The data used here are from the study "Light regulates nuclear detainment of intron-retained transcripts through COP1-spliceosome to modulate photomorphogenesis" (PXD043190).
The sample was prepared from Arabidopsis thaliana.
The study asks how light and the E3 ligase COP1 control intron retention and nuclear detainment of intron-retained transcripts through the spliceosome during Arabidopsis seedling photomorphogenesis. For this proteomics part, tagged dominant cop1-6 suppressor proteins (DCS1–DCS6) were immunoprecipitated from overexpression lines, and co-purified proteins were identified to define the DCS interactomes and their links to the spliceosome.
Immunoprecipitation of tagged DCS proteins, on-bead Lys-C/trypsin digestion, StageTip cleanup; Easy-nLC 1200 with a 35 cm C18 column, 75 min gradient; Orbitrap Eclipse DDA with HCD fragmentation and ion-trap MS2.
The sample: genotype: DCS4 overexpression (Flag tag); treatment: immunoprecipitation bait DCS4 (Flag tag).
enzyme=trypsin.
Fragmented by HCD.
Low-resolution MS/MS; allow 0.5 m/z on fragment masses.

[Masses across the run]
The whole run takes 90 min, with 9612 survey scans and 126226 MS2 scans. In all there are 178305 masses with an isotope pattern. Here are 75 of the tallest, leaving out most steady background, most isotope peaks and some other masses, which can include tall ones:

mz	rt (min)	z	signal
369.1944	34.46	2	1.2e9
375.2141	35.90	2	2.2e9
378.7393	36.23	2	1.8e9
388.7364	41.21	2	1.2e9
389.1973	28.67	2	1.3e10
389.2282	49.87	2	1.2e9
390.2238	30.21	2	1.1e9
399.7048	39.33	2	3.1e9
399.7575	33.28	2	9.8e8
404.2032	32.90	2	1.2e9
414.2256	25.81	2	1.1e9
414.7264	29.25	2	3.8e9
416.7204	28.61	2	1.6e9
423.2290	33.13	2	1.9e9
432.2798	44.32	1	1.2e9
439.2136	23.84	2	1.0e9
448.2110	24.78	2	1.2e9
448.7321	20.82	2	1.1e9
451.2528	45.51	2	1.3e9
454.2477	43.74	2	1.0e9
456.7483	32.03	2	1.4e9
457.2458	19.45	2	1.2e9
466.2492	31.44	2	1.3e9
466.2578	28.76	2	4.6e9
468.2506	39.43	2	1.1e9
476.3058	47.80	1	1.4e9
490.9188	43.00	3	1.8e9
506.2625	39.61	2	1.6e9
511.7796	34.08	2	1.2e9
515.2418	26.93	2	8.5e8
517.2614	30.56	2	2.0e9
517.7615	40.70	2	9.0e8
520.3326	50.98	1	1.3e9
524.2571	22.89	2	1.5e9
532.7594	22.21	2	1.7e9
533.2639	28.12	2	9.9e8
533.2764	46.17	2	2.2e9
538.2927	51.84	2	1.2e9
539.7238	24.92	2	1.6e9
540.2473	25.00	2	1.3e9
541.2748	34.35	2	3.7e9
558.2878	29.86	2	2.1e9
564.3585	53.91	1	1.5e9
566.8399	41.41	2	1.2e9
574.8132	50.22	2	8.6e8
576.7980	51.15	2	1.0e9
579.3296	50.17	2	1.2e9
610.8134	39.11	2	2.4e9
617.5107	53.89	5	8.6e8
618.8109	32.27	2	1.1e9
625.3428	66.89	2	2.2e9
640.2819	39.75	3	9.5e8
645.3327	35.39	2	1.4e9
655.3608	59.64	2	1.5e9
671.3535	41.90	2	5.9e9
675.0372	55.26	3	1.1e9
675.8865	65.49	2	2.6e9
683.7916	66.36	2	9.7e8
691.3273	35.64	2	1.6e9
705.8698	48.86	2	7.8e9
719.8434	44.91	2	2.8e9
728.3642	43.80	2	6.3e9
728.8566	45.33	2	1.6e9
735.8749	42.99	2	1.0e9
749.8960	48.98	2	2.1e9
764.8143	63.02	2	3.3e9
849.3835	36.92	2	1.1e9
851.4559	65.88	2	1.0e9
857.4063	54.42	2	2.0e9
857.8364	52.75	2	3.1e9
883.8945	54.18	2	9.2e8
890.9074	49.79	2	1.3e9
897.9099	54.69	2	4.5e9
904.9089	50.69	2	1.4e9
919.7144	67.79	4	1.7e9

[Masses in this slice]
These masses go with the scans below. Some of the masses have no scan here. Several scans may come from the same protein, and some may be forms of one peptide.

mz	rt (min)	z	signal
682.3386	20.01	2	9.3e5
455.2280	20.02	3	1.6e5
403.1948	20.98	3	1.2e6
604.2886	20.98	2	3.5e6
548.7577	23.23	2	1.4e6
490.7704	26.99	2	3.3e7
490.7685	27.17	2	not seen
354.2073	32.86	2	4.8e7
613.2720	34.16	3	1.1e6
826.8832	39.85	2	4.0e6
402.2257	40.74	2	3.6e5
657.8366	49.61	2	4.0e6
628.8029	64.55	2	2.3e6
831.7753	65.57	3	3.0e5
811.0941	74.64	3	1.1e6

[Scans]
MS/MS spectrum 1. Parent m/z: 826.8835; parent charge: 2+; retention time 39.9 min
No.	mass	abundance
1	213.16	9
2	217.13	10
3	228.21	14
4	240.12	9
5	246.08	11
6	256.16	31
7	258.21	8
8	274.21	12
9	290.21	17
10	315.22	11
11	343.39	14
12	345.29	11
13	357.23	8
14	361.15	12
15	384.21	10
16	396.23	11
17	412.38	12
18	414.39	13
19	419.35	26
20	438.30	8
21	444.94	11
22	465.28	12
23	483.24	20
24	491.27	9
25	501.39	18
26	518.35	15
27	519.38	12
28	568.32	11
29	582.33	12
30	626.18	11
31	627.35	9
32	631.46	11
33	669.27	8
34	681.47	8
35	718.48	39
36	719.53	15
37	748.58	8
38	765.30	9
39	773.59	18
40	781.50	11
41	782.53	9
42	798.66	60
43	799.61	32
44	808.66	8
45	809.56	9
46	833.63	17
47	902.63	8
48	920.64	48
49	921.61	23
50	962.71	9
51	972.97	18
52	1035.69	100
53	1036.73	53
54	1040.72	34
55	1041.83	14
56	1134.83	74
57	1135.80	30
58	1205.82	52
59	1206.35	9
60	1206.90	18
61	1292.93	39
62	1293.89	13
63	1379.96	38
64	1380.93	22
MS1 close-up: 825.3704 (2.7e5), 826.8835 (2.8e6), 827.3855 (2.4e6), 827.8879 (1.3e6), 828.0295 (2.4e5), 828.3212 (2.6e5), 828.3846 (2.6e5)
Top hit: SSVSSAVDSDSLVEDR
Assignment confidence: very strong, 99%
Protein: ABC transporter I family member 6, chloroplastic (ABCI6, Q9CAF5)
Peaks accounted for:
* 256.16 = b3-H2O
* 274.21 = b3
* 290.21 = y2
* 343.39 = b4-H2O
* 361.15 = b4
* 419.35 = y3
* 501.39 = b6-H2O or y4-NH3
* 518.35 = y4
* 631.46 = y5
* 718.48 = y6
* 719.53 = y6 isotope
* 833.63 = y7
* 902.63 = y8-H2O
* 920.64 = y8
* 921.61 = y8 isotope
* 1035.69 = y9
* 1036.73 = y9 isotope
* 1134.83 = y10
* 1205.82 = y11
* 1292.93 = y12
* 1293.89 = y12 isotope
* 1379.96 = y13
* 1380.93 = y13 isotope

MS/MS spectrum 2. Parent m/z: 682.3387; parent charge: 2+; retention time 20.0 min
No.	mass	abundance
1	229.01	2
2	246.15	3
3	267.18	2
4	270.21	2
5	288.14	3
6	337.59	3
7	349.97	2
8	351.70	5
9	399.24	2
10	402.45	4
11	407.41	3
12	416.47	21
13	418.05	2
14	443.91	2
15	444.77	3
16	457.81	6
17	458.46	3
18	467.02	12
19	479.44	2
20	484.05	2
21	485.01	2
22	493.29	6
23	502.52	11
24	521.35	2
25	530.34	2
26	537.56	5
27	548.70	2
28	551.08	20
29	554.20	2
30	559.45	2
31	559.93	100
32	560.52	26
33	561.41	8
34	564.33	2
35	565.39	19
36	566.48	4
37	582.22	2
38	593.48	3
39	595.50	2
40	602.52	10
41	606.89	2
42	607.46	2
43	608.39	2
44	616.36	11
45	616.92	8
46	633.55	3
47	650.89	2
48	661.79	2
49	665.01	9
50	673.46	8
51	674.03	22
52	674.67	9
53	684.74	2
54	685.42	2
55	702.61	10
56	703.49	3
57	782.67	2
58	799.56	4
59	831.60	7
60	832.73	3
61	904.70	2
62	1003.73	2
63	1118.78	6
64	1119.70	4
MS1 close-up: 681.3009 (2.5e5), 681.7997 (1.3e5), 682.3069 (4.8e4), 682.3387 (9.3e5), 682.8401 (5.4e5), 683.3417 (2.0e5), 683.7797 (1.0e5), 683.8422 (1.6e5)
Top hit: RLTGHHETADIN
Assignment confidence: very strong, 99%
Protein: Glutamine synthetase cytosolic isozyme 1-2 (GLN1-2, Q8LCE1) (or a close relative)
Peaks accounted for:
* 246.15 = y2
* 416.47 = b7++
* 467.02 = b8++
* 502.52 = b9++
* 537.56 = a5
* 551.08 = b10-H2O++
* 559.93 = b10++
* 565.39 = b5
* 566.48 = b5 isotope
* 616.36 = b11++
* 673.46 = p-H2O++
* 702.61 = b6
* 703.49 = b6 isotope
* 799.56 = y7
* 831.60 = b7
* 832.73 = b7 isotope
* 904.70 = a8
* 1118.78 = b10
* 1119.70 = b10 isotope

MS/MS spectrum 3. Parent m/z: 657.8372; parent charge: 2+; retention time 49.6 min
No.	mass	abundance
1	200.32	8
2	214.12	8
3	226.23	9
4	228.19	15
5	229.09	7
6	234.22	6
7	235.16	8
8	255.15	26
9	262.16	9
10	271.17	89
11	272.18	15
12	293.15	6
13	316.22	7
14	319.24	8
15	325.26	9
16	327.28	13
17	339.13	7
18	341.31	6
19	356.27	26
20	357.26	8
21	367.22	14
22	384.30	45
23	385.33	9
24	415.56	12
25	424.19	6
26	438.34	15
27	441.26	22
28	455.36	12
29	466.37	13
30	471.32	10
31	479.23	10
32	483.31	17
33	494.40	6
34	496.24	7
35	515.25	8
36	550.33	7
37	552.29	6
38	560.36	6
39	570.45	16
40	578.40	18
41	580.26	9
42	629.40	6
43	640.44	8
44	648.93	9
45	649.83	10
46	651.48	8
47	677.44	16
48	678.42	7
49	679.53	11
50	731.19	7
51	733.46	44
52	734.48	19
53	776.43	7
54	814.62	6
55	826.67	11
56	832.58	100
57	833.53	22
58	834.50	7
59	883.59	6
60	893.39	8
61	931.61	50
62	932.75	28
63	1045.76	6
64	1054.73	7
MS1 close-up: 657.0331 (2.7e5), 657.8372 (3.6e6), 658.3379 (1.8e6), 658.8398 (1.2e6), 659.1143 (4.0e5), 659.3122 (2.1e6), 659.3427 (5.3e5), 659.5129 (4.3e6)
Top hit: GVNLVVYEGEVH
Assignment confidence: very strong, 99%
Protein: ABC transporter I family member 6, chloroplastic (ABCI6, Q9CAF5)
Peaks accounted for:
* 255.15 = y2
* 271.17 = b3
* 356.27 = a4
* 367.22 = b4-NH3 or y6++
* 384.30 = y3 or b4
* 441.26 = y4
* 455.36 = a5
* 466.37 = b5-NH3 or y8++
* 483.31 = b5
* 552.29 = y5-H2O
* 570.45 = y5
* 629.40 = y11++
* 648.93 = p-H2O++
* 733.46 = y6
* 734.48 = y6 isotope
* 814.62 = y7-H2O
* 832.58 = y7
* 833.53 = y7 isotope
* 931.61 = y8 or b9

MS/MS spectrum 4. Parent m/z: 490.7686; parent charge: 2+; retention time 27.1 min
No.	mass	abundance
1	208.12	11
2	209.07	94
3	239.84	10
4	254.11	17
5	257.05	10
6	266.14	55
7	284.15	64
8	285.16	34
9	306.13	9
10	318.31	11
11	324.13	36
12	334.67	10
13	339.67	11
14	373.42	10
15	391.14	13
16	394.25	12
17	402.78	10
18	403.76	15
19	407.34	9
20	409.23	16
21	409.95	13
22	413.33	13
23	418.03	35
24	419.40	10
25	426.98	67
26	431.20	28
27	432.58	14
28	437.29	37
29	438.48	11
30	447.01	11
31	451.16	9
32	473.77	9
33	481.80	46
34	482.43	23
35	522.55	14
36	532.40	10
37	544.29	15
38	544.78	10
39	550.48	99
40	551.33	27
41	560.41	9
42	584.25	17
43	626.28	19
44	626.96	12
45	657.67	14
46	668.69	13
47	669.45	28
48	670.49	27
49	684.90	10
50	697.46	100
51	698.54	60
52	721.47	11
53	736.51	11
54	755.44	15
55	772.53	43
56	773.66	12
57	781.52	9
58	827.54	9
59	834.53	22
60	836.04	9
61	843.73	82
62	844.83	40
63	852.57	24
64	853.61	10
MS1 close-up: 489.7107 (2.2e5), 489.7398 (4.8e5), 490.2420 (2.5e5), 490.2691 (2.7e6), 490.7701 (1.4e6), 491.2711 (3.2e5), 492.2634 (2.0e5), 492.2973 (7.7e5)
Top hit: HADIIFHK
Assignment confidence: very strong, 99%
Protein: Inositol 1,3,4-trisphosphate 5/6-kinase 4 (ITPK4, O80568)
Peaks accounted for:
* 209.07 = b2
* 266.14 = y2-H2O
* 284.15 = y2
* 306.13 = b3-H2O
* 324.13 = b3
* 413.33 = y3-H2O or y7-H2O++
* 418.03 = b7++
* 431.20 = y3
* 437.29 = b4
* 438.48 = b4 isotope
* 481.80 = p-H2O++
* 532.40 = b5-H2O
* 544.29 = y4
* 550.48 = b5
* 551.33 = b5 isotope
* 657.67 = y5
* 697.46 = b6
* 698.54 = b6 isotope
* 772.53 = y6
* 773.66 = y6 isotope
* 834.53 = b7
* 843.73 = y7
* 844.83 = y7 isotope

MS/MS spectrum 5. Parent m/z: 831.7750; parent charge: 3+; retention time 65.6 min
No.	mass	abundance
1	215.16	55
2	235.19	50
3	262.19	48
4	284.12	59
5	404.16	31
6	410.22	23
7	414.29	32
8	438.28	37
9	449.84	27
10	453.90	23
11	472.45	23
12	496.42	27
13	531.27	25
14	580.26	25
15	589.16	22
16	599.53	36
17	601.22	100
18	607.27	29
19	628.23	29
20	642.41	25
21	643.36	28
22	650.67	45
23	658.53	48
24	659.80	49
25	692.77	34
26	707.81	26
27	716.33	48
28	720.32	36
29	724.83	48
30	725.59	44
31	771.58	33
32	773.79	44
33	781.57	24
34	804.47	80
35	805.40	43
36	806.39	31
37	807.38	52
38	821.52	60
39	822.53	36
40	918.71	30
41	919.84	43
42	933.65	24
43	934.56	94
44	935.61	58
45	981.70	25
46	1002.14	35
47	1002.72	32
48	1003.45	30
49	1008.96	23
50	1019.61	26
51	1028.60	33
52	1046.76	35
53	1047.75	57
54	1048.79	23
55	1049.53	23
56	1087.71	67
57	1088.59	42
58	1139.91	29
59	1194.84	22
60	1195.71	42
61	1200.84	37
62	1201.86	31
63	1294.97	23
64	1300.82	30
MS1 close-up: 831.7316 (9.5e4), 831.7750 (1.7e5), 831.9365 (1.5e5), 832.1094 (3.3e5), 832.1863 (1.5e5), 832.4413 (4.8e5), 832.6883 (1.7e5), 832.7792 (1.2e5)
Top hit: GNEHPGVIPADLVFIIDEKPHPV
Assignment confidence: strong, 90%
Protein: hypothetical protein (At4g28480, A0A178V4Q1)
Peaks accounted for:
* 215.16 = y2
* 410.22 = a4
* 438.28 = b4
* 601.22 = b12++
* 650.67 = b13++
* 804.47 = b8
* 805.40 = b8 isotope
* 821.52 = y7
* 822.53 = y7 isotope
* 934.56 = y8
* 935.61 = y8 isotope
* 1019.61 = y19-H2O++
* 1028.60 = y19++
* 1047.75 = y9
* 1048.79 = y9 isotope
* 1087.71 = b11
* 1088.59 = b11 isotope
* 1194.84 = y10
* 1200.84 = b12
* 1201.86 = b12 isotope

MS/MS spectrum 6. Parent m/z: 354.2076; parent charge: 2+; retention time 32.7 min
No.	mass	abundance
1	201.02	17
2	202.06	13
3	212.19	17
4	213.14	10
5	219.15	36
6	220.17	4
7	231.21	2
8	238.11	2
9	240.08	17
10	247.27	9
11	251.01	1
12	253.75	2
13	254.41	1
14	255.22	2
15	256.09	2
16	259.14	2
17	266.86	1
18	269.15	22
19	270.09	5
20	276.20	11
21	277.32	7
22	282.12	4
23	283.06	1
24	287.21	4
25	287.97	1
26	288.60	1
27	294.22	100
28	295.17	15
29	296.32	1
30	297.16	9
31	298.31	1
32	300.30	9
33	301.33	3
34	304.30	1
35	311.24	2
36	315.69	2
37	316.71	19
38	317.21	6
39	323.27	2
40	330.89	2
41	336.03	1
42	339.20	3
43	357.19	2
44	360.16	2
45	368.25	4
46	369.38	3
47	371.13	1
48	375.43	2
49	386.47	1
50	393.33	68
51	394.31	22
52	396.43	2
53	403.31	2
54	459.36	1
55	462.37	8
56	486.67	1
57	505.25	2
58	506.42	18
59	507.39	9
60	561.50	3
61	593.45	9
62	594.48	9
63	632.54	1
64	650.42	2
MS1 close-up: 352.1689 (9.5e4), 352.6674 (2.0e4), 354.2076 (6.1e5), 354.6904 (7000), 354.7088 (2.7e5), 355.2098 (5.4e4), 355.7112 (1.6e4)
Top hit: GGSIVFK
Assignment confidence: very strong, 99%
Protein: ABC transporter I family member 6, chloroplastic (ABCI6, Q9CAF5)
Peaks accounted for:
* 253.75 = y4++
* 276.20 = y2-H2O
* 287.21 = a4
* 294.22 = y2
* 297.16 = b4-H2O or y5++
* 393.33 = y3
* 394.31 = y3 isotope
* 506.42 = y4
* 561.50 = b6
* 593.45 = y5
* 650.42 = y6

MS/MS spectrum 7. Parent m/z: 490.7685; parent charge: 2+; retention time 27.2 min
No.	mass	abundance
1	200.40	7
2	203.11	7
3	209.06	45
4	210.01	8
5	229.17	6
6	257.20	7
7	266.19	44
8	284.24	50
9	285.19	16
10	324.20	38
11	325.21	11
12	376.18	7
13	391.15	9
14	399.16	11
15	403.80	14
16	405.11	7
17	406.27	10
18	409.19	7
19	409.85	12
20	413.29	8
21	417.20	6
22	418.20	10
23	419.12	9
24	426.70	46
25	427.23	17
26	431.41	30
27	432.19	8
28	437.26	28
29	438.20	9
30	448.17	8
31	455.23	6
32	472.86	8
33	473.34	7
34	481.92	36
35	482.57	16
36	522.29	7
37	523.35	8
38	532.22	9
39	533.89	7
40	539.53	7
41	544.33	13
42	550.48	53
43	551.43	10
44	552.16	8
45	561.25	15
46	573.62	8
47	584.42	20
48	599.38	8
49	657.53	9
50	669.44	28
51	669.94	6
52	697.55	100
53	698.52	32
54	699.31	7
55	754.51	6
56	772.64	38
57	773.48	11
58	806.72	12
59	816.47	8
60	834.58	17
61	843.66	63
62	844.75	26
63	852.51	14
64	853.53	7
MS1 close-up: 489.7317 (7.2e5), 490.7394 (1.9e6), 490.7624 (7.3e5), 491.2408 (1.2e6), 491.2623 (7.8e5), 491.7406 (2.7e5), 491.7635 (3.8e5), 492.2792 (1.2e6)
Same precursor as scan 4 and at about the same time. Recurring here: that scan's b6, b7, y2, y3, y4, y5, y6 and y7.
Top hit: HADIIFHK
Assignment confidence: very strong, 99%
Protein: Inositol 1,3,4-trisphosphate 5/6-kinase 4 (ITPK4, O80568)
Peaks accounted for:
* 209.06 = b2
* 266.19 = y2-H2O
* 284.24 = y2
* 324.20 = b3
* 413.29 = y3-H2O or y7-H2O++
* 431.41 = y3
* 437.26 = b4
* 438.20 = b4 isotope
* 481.92 = p-H2O++
* 544.33 = y4
* 550.48 = b5
* 551.43 = b5 isotope
* 657.53 = y5
* 697.55 = b6
* 698.52 = b6 isotope
* 754.51 = y6-H2O
* 772.64 = y6
* 773.48 = y6 isotope
* 816.47 = b7-H2O
* 834.58 = b7
* 843.66 = y7
* 844.75 = y7 isotope

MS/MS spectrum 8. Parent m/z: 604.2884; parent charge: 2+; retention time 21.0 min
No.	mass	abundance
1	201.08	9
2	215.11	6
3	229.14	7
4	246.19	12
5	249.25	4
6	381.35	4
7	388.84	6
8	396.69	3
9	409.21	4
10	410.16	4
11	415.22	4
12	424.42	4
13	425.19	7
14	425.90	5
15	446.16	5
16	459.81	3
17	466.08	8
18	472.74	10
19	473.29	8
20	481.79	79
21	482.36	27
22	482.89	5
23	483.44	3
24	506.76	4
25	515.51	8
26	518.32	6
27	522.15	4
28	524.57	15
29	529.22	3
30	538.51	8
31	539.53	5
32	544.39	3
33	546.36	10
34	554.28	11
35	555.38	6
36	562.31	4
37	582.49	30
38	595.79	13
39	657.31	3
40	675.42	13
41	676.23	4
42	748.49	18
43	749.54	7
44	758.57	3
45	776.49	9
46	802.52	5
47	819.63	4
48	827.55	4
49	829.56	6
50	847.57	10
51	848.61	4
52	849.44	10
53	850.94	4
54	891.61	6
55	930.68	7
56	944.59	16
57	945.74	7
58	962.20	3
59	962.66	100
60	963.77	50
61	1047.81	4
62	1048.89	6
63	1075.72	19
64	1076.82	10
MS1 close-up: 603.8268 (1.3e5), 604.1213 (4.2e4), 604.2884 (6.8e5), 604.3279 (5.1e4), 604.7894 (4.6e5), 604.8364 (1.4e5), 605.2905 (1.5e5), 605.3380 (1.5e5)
Compared with scan 2, the neutral mass is about 156.10 Da lighter. Recurring here: scan 2's y2. Moved by the same mass, divided by the ion's charge: that scan's b5 to 409.21 (b4 here), b6 to 546.36 (b5 here), b7 to 675.42 (b6 here), b10 to 962.66 (b9 here), b10++ to 481.79 (b9++ here).
Top hit: LTGHHETADIN
Assignment confidence: very strong, 99%
Protein: Glutamine synthetase cytosolic isozyme 1-2 (GLN1-2, Q8LCE1) (or a close relative)
Peaks accounted for:
* 215.11 = b2
* 229.14 = y2-NH3
* 246.19 = y2
* 381.35 = a4
* 409.21 = b4
* 481.79 = b9++
* 538.51 = b10++
* 546.36 = b5
* 657.31 = b6-H2O
* 675.42 = b6
* 676.23 = b6 isotope
* 748.49 = a7
* 758.57 = b7-H2O
* 776.49 = b7
* 829.56 = b8-H2O
* 847.57 = b8
* 848.61 = b8 isotope
* 944.59 = b9-H2O
* 945.74 = b9-H2O isotope
* 962.66 = b9
* 963.77 = b9 isotope
* 1075.72 = b10
* 1076.82 = b10 isotope

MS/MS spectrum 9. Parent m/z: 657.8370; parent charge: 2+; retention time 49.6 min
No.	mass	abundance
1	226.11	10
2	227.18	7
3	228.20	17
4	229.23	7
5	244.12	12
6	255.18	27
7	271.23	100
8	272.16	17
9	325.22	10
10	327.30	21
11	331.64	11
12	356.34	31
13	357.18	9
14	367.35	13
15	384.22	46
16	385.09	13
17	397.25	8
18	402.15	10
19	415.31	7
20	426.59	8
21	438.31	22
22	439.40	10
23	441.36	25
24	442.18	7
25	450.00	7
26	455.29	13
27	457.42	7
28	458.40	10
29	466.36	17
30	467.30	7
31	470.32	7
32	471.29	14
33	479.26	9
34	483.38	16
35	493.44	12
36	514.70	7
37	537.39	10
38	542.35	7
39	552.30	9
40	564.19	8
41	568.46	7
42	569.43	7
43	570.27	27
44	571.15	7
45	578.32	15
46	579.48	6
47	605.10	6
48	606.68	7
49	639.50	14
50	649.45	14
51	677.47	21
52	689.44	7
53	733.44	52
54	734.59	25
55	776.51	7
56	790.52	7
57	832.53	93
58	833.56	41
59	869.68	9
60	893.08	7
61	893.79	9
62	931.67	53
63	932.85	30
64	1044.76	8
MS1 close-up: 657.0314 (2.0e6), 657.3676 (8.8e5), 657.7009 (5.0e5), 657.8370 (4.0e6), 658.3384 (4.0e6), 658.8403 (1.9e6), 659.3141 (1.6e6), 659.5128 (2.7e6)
Same precursor as scan 3 and at about the same time. Shared peaks include that scan's b3, b5, y2, y4, y5, y6 and y7.
Top hit: GVNLVVYEGEVH
Assignment confidence: very strong, 99%
Protein: ABC transporter I family member 6, chloroplastic (ABCI6, Q9CAF5)
Peaks accounted for:
* 255.18 = y2
* 271.23 = b3
* 356.34 = a4
* 367.35 = b4-NH3 or y6++
* 384.22 = y3 or b4
* 441.36 = y4
* 442.18 = y4 isotope
* 455.29 = a5
* 466.36 = b5-NH3 or y8++
* 483.38 = b5
* 552.30 = y5-H2O
* 570.27 = y5
* 571.15 = y5 isotope
* 733.44 = y6
* 734.59 = y6 isotope
* 832.53 = y7
* 833.56 = y7 isotope
* 931.67 = y8
* 932.85 = y8 isotope
* 1044.76 = y9

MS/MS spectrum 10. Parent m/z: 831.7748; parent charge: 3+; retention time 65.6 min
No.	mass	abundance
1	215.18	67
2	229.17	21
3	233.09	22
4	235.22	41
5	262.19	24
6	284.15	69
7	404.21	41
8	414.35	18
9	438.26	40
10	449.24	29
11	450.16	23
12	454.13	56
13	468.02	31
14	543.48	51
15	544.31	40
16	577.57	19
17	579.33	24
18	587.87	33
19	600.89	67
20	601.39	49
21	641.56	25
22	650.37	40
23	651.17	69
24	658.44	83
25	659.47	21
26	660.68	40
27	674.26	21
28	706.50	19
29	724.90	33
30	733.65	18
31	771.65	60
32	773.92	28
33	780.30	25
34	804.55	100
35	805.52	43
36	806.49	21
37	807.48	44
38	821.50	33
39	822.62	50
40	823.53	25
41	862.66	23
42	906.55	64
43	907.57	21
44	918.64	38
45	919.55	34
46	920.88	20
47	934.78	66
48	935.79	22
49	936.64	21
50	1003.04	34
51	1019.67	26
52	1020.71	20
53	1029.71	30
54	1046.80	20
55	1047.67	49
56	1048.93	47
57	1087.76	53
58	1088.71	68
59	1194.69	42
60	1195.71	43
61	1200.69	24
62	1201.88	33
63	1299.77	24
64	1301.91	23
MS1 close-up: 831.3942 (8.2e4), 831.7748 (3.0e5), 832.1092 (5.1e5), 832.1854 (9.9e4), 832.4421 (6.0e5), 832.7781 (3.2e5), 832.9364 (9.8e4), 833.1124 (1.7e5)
Same precursor as scan 5 and at about the same time. The peaks in common include scan 5's b8, b12, b12++, b13++, y2, y7, y9 and y10.
Top hit: GNEHPGVIPADLVFIIDEKPHPV
Assignment confidence: very strong, 99%
Protein: hypothetical protein (At4g28480, A0A178V4Q1)
Peaks accounted for:
* 215.18 = y2
* 284.15 = b3-NH3
* 438.26 = b4
* 449.24 = y4
* 468.02 = y8++
* 577.57 = y5
* 600.89 = b12++
* 641.56 = b13-H2O++
* 650.37 = b13++
* 706.50 = y6
* 780.30 = b15++
* 804.55 = b8
* 805.52 = b8 isotope
* 821.50 = y7
* 1019.67 = y19-H2O++
* 1029.71 = y9-H2O
* 1047.67 = y9
* 1194.69 = y10
* 1200.69 = b12
* 1299.77 = b13

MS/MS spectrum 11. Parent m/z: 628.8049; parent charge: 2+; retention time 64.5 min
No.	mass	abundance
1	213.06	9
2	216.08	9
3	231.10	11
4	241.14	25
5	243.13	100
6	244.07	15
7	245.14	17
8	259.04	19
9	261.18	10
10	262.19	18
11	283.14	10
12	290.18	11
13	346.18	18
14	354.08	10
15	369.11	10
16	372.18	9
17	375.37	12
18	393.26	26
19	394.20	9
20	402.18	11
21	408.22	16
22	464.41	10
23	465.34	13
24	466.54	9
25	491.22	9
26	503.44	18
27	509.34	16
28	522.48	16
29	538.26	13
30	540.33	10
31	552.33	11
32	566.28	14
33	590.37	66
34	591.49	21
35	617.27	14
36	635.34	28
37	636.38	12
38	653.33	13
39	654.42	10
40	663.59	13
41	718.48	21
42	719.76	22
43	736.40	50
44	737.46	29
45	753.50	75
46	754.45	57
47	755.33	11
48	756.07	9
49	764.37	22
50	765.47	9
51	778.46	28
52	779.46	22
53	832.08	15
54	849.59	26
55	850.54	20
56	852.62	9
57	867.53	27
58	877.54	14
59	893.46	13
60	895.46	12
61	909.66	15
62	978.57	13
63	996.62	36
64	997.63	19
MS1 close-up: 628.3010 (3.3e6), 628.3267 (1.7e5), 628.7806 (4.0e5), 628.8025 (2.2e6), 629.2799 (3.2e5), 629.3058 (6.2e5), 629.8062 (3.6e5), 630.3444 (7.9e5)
Top hit: TPFYGSTLEEL
Assignment confidence: very strong, 99%
Protein: Peptidyl-prolyl cis-trans isomerase CYP38, chloroplastic (CYP38, Q9SSA5)
Peaks accounted for:
* 261.18 = y2
* 346.18 = b3
* 491.22 = b4-H2O
* 503.44 = y4
* 509.34 = b4
* 566.28 = b5
* 635.34 = b6-H2O
* 636.38 = b6-H2O isotope
* 653.33 = b6
* 736.40 = b7-H2O
* 737.46 = b7-H2O isotope
* 849.59 = b8-H2O
* 867.53 = b8
* 978.57 = b9-H2O
* 996.62 = b9
* 997.63 = b9 isotope

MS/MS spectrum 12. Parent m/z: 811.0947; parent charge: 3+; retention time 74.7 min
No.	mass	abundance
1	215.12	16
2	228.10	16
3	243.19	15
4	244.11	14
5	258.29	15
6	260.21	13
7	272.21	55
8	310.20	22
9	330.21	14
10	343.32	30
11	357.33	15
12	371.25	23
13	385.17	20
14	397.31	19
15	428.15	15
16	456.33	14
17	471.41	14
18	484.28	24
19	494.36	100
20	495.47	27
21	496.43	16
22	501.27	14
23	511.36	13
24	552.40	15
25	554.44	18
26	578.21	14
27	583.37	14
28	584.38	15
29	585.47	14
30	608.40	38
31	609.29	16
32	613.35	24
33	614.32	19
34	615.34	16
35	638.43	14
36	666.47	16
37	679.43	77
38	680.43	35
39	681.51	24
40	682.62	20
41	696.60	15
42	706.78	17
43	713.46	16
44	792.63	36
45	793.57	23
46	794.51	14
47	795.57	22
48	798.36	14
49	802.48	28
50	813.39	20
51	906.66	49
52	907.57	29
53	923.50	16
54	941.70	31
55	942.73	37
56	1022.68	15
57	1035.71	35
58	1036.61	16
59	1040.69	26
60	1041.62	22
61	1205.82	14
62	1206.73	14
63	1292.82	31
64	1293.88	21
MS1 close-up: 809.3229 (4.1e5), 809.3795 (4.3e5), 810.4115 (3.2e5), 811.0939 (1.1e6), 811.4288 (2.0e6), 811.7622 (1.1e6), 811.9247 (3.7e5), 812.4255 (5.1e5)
Top hit: VGDVIESIQVVSGLENLANPSYK
Assignment confidence: very strong, 99%
Protein: Peptidyl-prolyl cis-trans isomerase CYP38, chloroplastic (CYP38, Q9SSA5)
Peaks accounted for:
* 272.21 = b3
* 310.20 = y2
* 343.32 = a4
* 371.25 = b4
* 397.31 = y3
* 456.33 = a5
* 484.28 = b5
* 494.36 = y4
* 495.47 = y4 isotope
* 608.40 = y5
* 609.29 = y5 isotope
* 613.35 = b6
* 679.43 = y6
* 680.43 = y6 isotope
* 696.60 = y13++
* 792.63 = y7
* 793.57 = y7 isotope
* 795.57 = b8-H2O
* 813.39 = b8
* 906.66 = y8
* 907.57 = y8 isotope
* 923.50 = b9-H2O
* 941.70 = b9
* 1035.71 = y9
* 1036.61 = y9 isotope
* 1040.69 = b10
* 1205.82 = y11
* 1292.82 = y12
* 1293.88 = y12 isotope

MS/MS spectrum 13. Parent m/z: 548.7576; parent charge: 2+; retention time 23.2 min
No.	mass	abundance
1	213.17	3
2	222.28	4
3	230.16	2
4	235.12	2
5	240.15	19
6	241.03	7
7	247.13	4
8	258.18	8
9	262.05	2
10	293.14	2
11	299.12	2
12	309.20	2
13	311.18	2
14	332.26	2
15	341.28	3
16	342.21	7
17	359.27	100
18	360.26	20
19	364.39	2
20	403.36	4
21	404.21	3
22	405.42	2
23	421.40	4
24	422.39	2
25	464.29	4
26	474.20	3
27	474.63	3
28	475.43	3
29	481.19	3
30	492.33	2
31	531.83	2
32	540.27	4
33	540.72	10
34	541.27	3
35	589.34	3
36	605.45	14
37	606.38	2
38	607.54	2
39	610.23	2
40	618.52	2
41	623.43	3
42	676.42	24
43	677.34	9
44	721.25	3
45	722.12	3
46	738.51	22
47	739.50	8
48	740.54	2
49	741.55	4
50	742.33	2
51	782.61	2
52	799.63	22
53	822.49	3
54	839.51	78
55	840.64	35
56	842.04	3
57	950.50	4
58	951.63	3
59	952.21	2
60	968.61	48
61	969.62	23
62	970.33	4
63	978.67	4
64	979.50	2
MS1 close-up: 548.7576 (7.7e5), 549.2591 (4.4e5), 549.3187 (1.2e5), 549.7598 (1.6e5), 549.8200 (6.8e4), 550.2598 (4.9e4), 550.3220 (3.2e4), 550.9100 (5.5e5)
Top hit: KEYAMDPSR
Assignment confidence: very strong, 99%
Protein: Nitrate reductase [NADH] 2 (NIA2, P11035)
Peaks accounted for:
* 240.15 = b2-H2O
* 258.18 = b2
* 341.28 = y3-H2O
* 342.21 = y3-NH3
* 359.27 = y3
* 360.26 = y3 isotope
* 403.36 = b3-H2O
* 421.40 = b3
* 475.43 = b4-NH3
* 540.72 = p-NH3++
* 605.45 = y5 or b5-H2O
* 623.43 = b5
* 676.42 = y6
* 677.34 = y6 isotope
* 738.51 = b6
* 739.50 = b6 isotope
* 822.49 = y7-NH3
* 839.51 = y7
* 840.64 = y7 isotope
* 950.50 = y8-H2O
* 968.61 = y8
* 969.62 = y8 isotope

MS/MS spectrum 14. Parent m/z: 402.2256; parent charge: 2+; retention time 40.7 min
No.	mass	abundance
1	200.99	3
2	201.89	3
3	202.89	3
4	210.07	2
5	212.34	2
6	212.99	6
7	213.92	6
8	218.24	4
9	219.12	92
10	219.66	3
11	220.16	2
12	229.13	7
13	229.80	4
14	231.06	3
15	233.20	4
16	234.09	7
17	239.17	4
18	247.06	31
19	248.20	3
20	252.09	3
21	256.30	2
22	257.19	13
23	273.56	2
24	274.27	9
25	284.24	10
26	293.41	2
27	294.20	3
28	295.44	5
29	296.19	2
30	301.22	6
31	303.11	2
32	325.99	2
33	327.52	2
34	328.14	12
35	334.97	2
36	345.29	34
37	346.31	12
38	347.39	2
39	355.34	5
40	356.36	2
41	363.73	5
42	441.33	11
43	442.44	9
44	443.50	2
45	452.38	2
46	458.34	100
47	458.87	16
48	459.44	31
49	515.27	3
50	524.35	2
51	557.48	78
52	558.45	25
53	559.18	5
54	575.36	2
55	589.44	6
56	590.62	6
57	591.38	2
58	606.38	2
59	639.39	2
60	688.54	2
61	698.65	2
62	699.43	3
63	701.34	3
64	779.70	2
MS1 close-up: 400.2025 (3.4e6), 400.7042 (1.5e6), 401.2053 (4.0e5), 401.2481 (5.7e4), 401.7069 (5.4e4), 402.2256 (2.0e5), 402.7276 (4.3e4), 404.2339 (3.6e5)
Top hit: DMVIAVR
Assignment confidence: very strong, 99%
Protein: Transmembrane protein (At3g28720, A0A1I9LQC2)
Peaks accounted for:
* 219.12 = a2
* 229.13 = b2-H2O
* 247.06 = b2
* 257.19 = y2-NH3
* 274.27 = y2
* 328.14 = b3-H2O
* 345.29 = y3
* 441.33 = b4-H2O or y4-NH3
* 458.34 = y4
* 557.48 = y5
* 558.45 = y5 isotope

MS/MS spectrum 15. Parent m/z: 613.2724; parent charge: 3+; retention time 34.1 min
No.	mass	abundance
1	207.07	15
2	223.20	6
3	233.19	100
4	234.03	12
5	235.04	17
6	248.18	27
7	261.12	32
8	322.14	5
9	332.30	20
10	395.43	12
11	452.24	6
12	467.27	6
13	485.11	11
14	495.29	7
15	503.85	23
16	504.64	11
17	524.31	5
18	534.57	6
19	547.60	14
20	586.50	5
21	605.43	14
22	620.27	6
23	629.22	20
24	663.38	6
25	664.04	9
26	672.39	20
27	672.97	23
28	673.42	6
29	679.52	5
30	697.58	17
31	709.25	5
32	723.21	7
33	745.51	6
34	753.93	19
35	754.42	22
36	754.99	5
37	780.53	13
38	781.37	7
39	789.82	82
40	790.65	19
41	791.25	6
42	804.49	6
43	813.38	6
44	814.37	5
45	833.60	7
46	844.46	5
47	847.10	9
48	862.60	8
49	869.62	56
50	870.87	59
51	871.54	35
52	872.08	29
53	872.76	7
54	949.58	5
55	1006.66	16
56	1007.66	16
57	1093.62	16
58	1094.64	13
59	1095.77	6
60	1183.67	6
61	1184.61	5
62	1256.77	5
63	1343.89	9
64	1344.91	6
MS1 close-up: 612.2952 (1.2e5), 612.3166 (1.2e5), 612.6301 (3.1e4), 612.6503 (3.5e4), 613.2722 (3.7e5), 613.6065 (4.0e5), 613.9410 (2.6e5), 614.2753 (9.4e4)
Top hit: PYAYSYSHGDSSAGFTK
Assignment confidence: very strong, 99%
Protein: Transmembrane protein (At3g28720, A0A1I9LQC2)
Peaks accounted for:
* 233.19 = a2
* 248.18 = y2
* 261.12 = b2
* 332.30 = b3
* 395.43 = y3
* 452.24 = y4
* 485.11 = b8++
* 495.29 = b4
* 503.85 = y10++
* 547.60 = y11++
* 629.22 = y12++
* 663.38 = y13-H2O++
* 672.39 = y13++
* 679.52 = y7-H2O
* 697.58 = y7
* 745.51 = b6
* 753.93 = y14++
* 780.53 = y15-H2O++
* 789.82 = y15++
* 804.49 = a7
* 869.62 = y9
* 870.87 = y16++
* 1006.66 = y10
* 1093.62 = y11
* 1094.64 = y11 isotope
* 1256.77 = y12
* 1343.89 = y13
* 1344.91 = y13 isotope

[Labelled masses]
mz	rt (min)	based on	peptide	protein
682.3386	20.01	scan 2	RLTGHHETADIN	GLN1-2 (or a close relative)
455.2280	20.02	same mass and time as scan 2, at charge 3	RLTGHHETADIN	GLN1-2 (or a close relative)
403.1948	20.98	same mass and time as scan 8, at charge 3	LTGHHETADIN	GLN1-2 (or a close relative)
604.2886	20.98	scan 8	LTGHHETADIN	GLN1-2 (or a close relative)
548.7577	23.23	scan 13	KEYAMDPSR	NIA2
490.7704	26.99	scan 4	HADIIFHK	ITPK4
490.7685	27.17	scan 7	HADIIFHK	ITPK4
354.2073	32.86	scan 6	GGSIVFK	ABCI6
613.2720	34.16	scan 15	PYAYSYSHGDSSAGFTK	Transmembrane protein (A0A1I9LQC2)
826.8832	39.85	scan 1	SSVSSAVDSDSLVEDR	ABCI6
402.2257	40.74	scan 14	DMVIAVR	Transmembrane protein (A0A1I9LQC2)
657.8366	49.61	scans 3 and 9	GVNLVVYEGEVH	ABCI6
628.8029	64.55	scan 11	TPFYGSTLEEL	CYP38
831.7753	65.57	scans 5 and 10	GNEHPGVIPADLVFIIDEKPHPV	hypothetical protein (A0A178V4Q1)
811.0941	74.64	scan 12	VGDVIESIQVVSGLENLANPSYK	CYP38

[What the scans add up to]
- Scans 1, 3, 6 and 9: 3 peptides of ABC transporter I family member 6, chloroplastic (ABCI6, Q9CAF5). These scans cover residues 68-83, 111-122 and 149-155 of its 338 residues.
- Scans 2 and 8: 2 peptides of Glutamine synthetase cytosolic isozyme 1-2 (GLN1-2, Q8LCE1). These scans cover residues 291-302 of its 356 residues. Each could also come from a close relative.
- Scans 11 and 12: 2 peptides of Peptidyl-prolyl cis-trans isomerase CYP38, chloroplastic (CYP38, Q9SSA5). These scans cover residues 330-340 and 412-434 of its 437 residues.
- Scans 14 and 15: 2 peptides of Transmembrane protein (At3g28720, A0A1I9LQC2). These scans cover residues 263-279 and 510-516 of its 736 residues.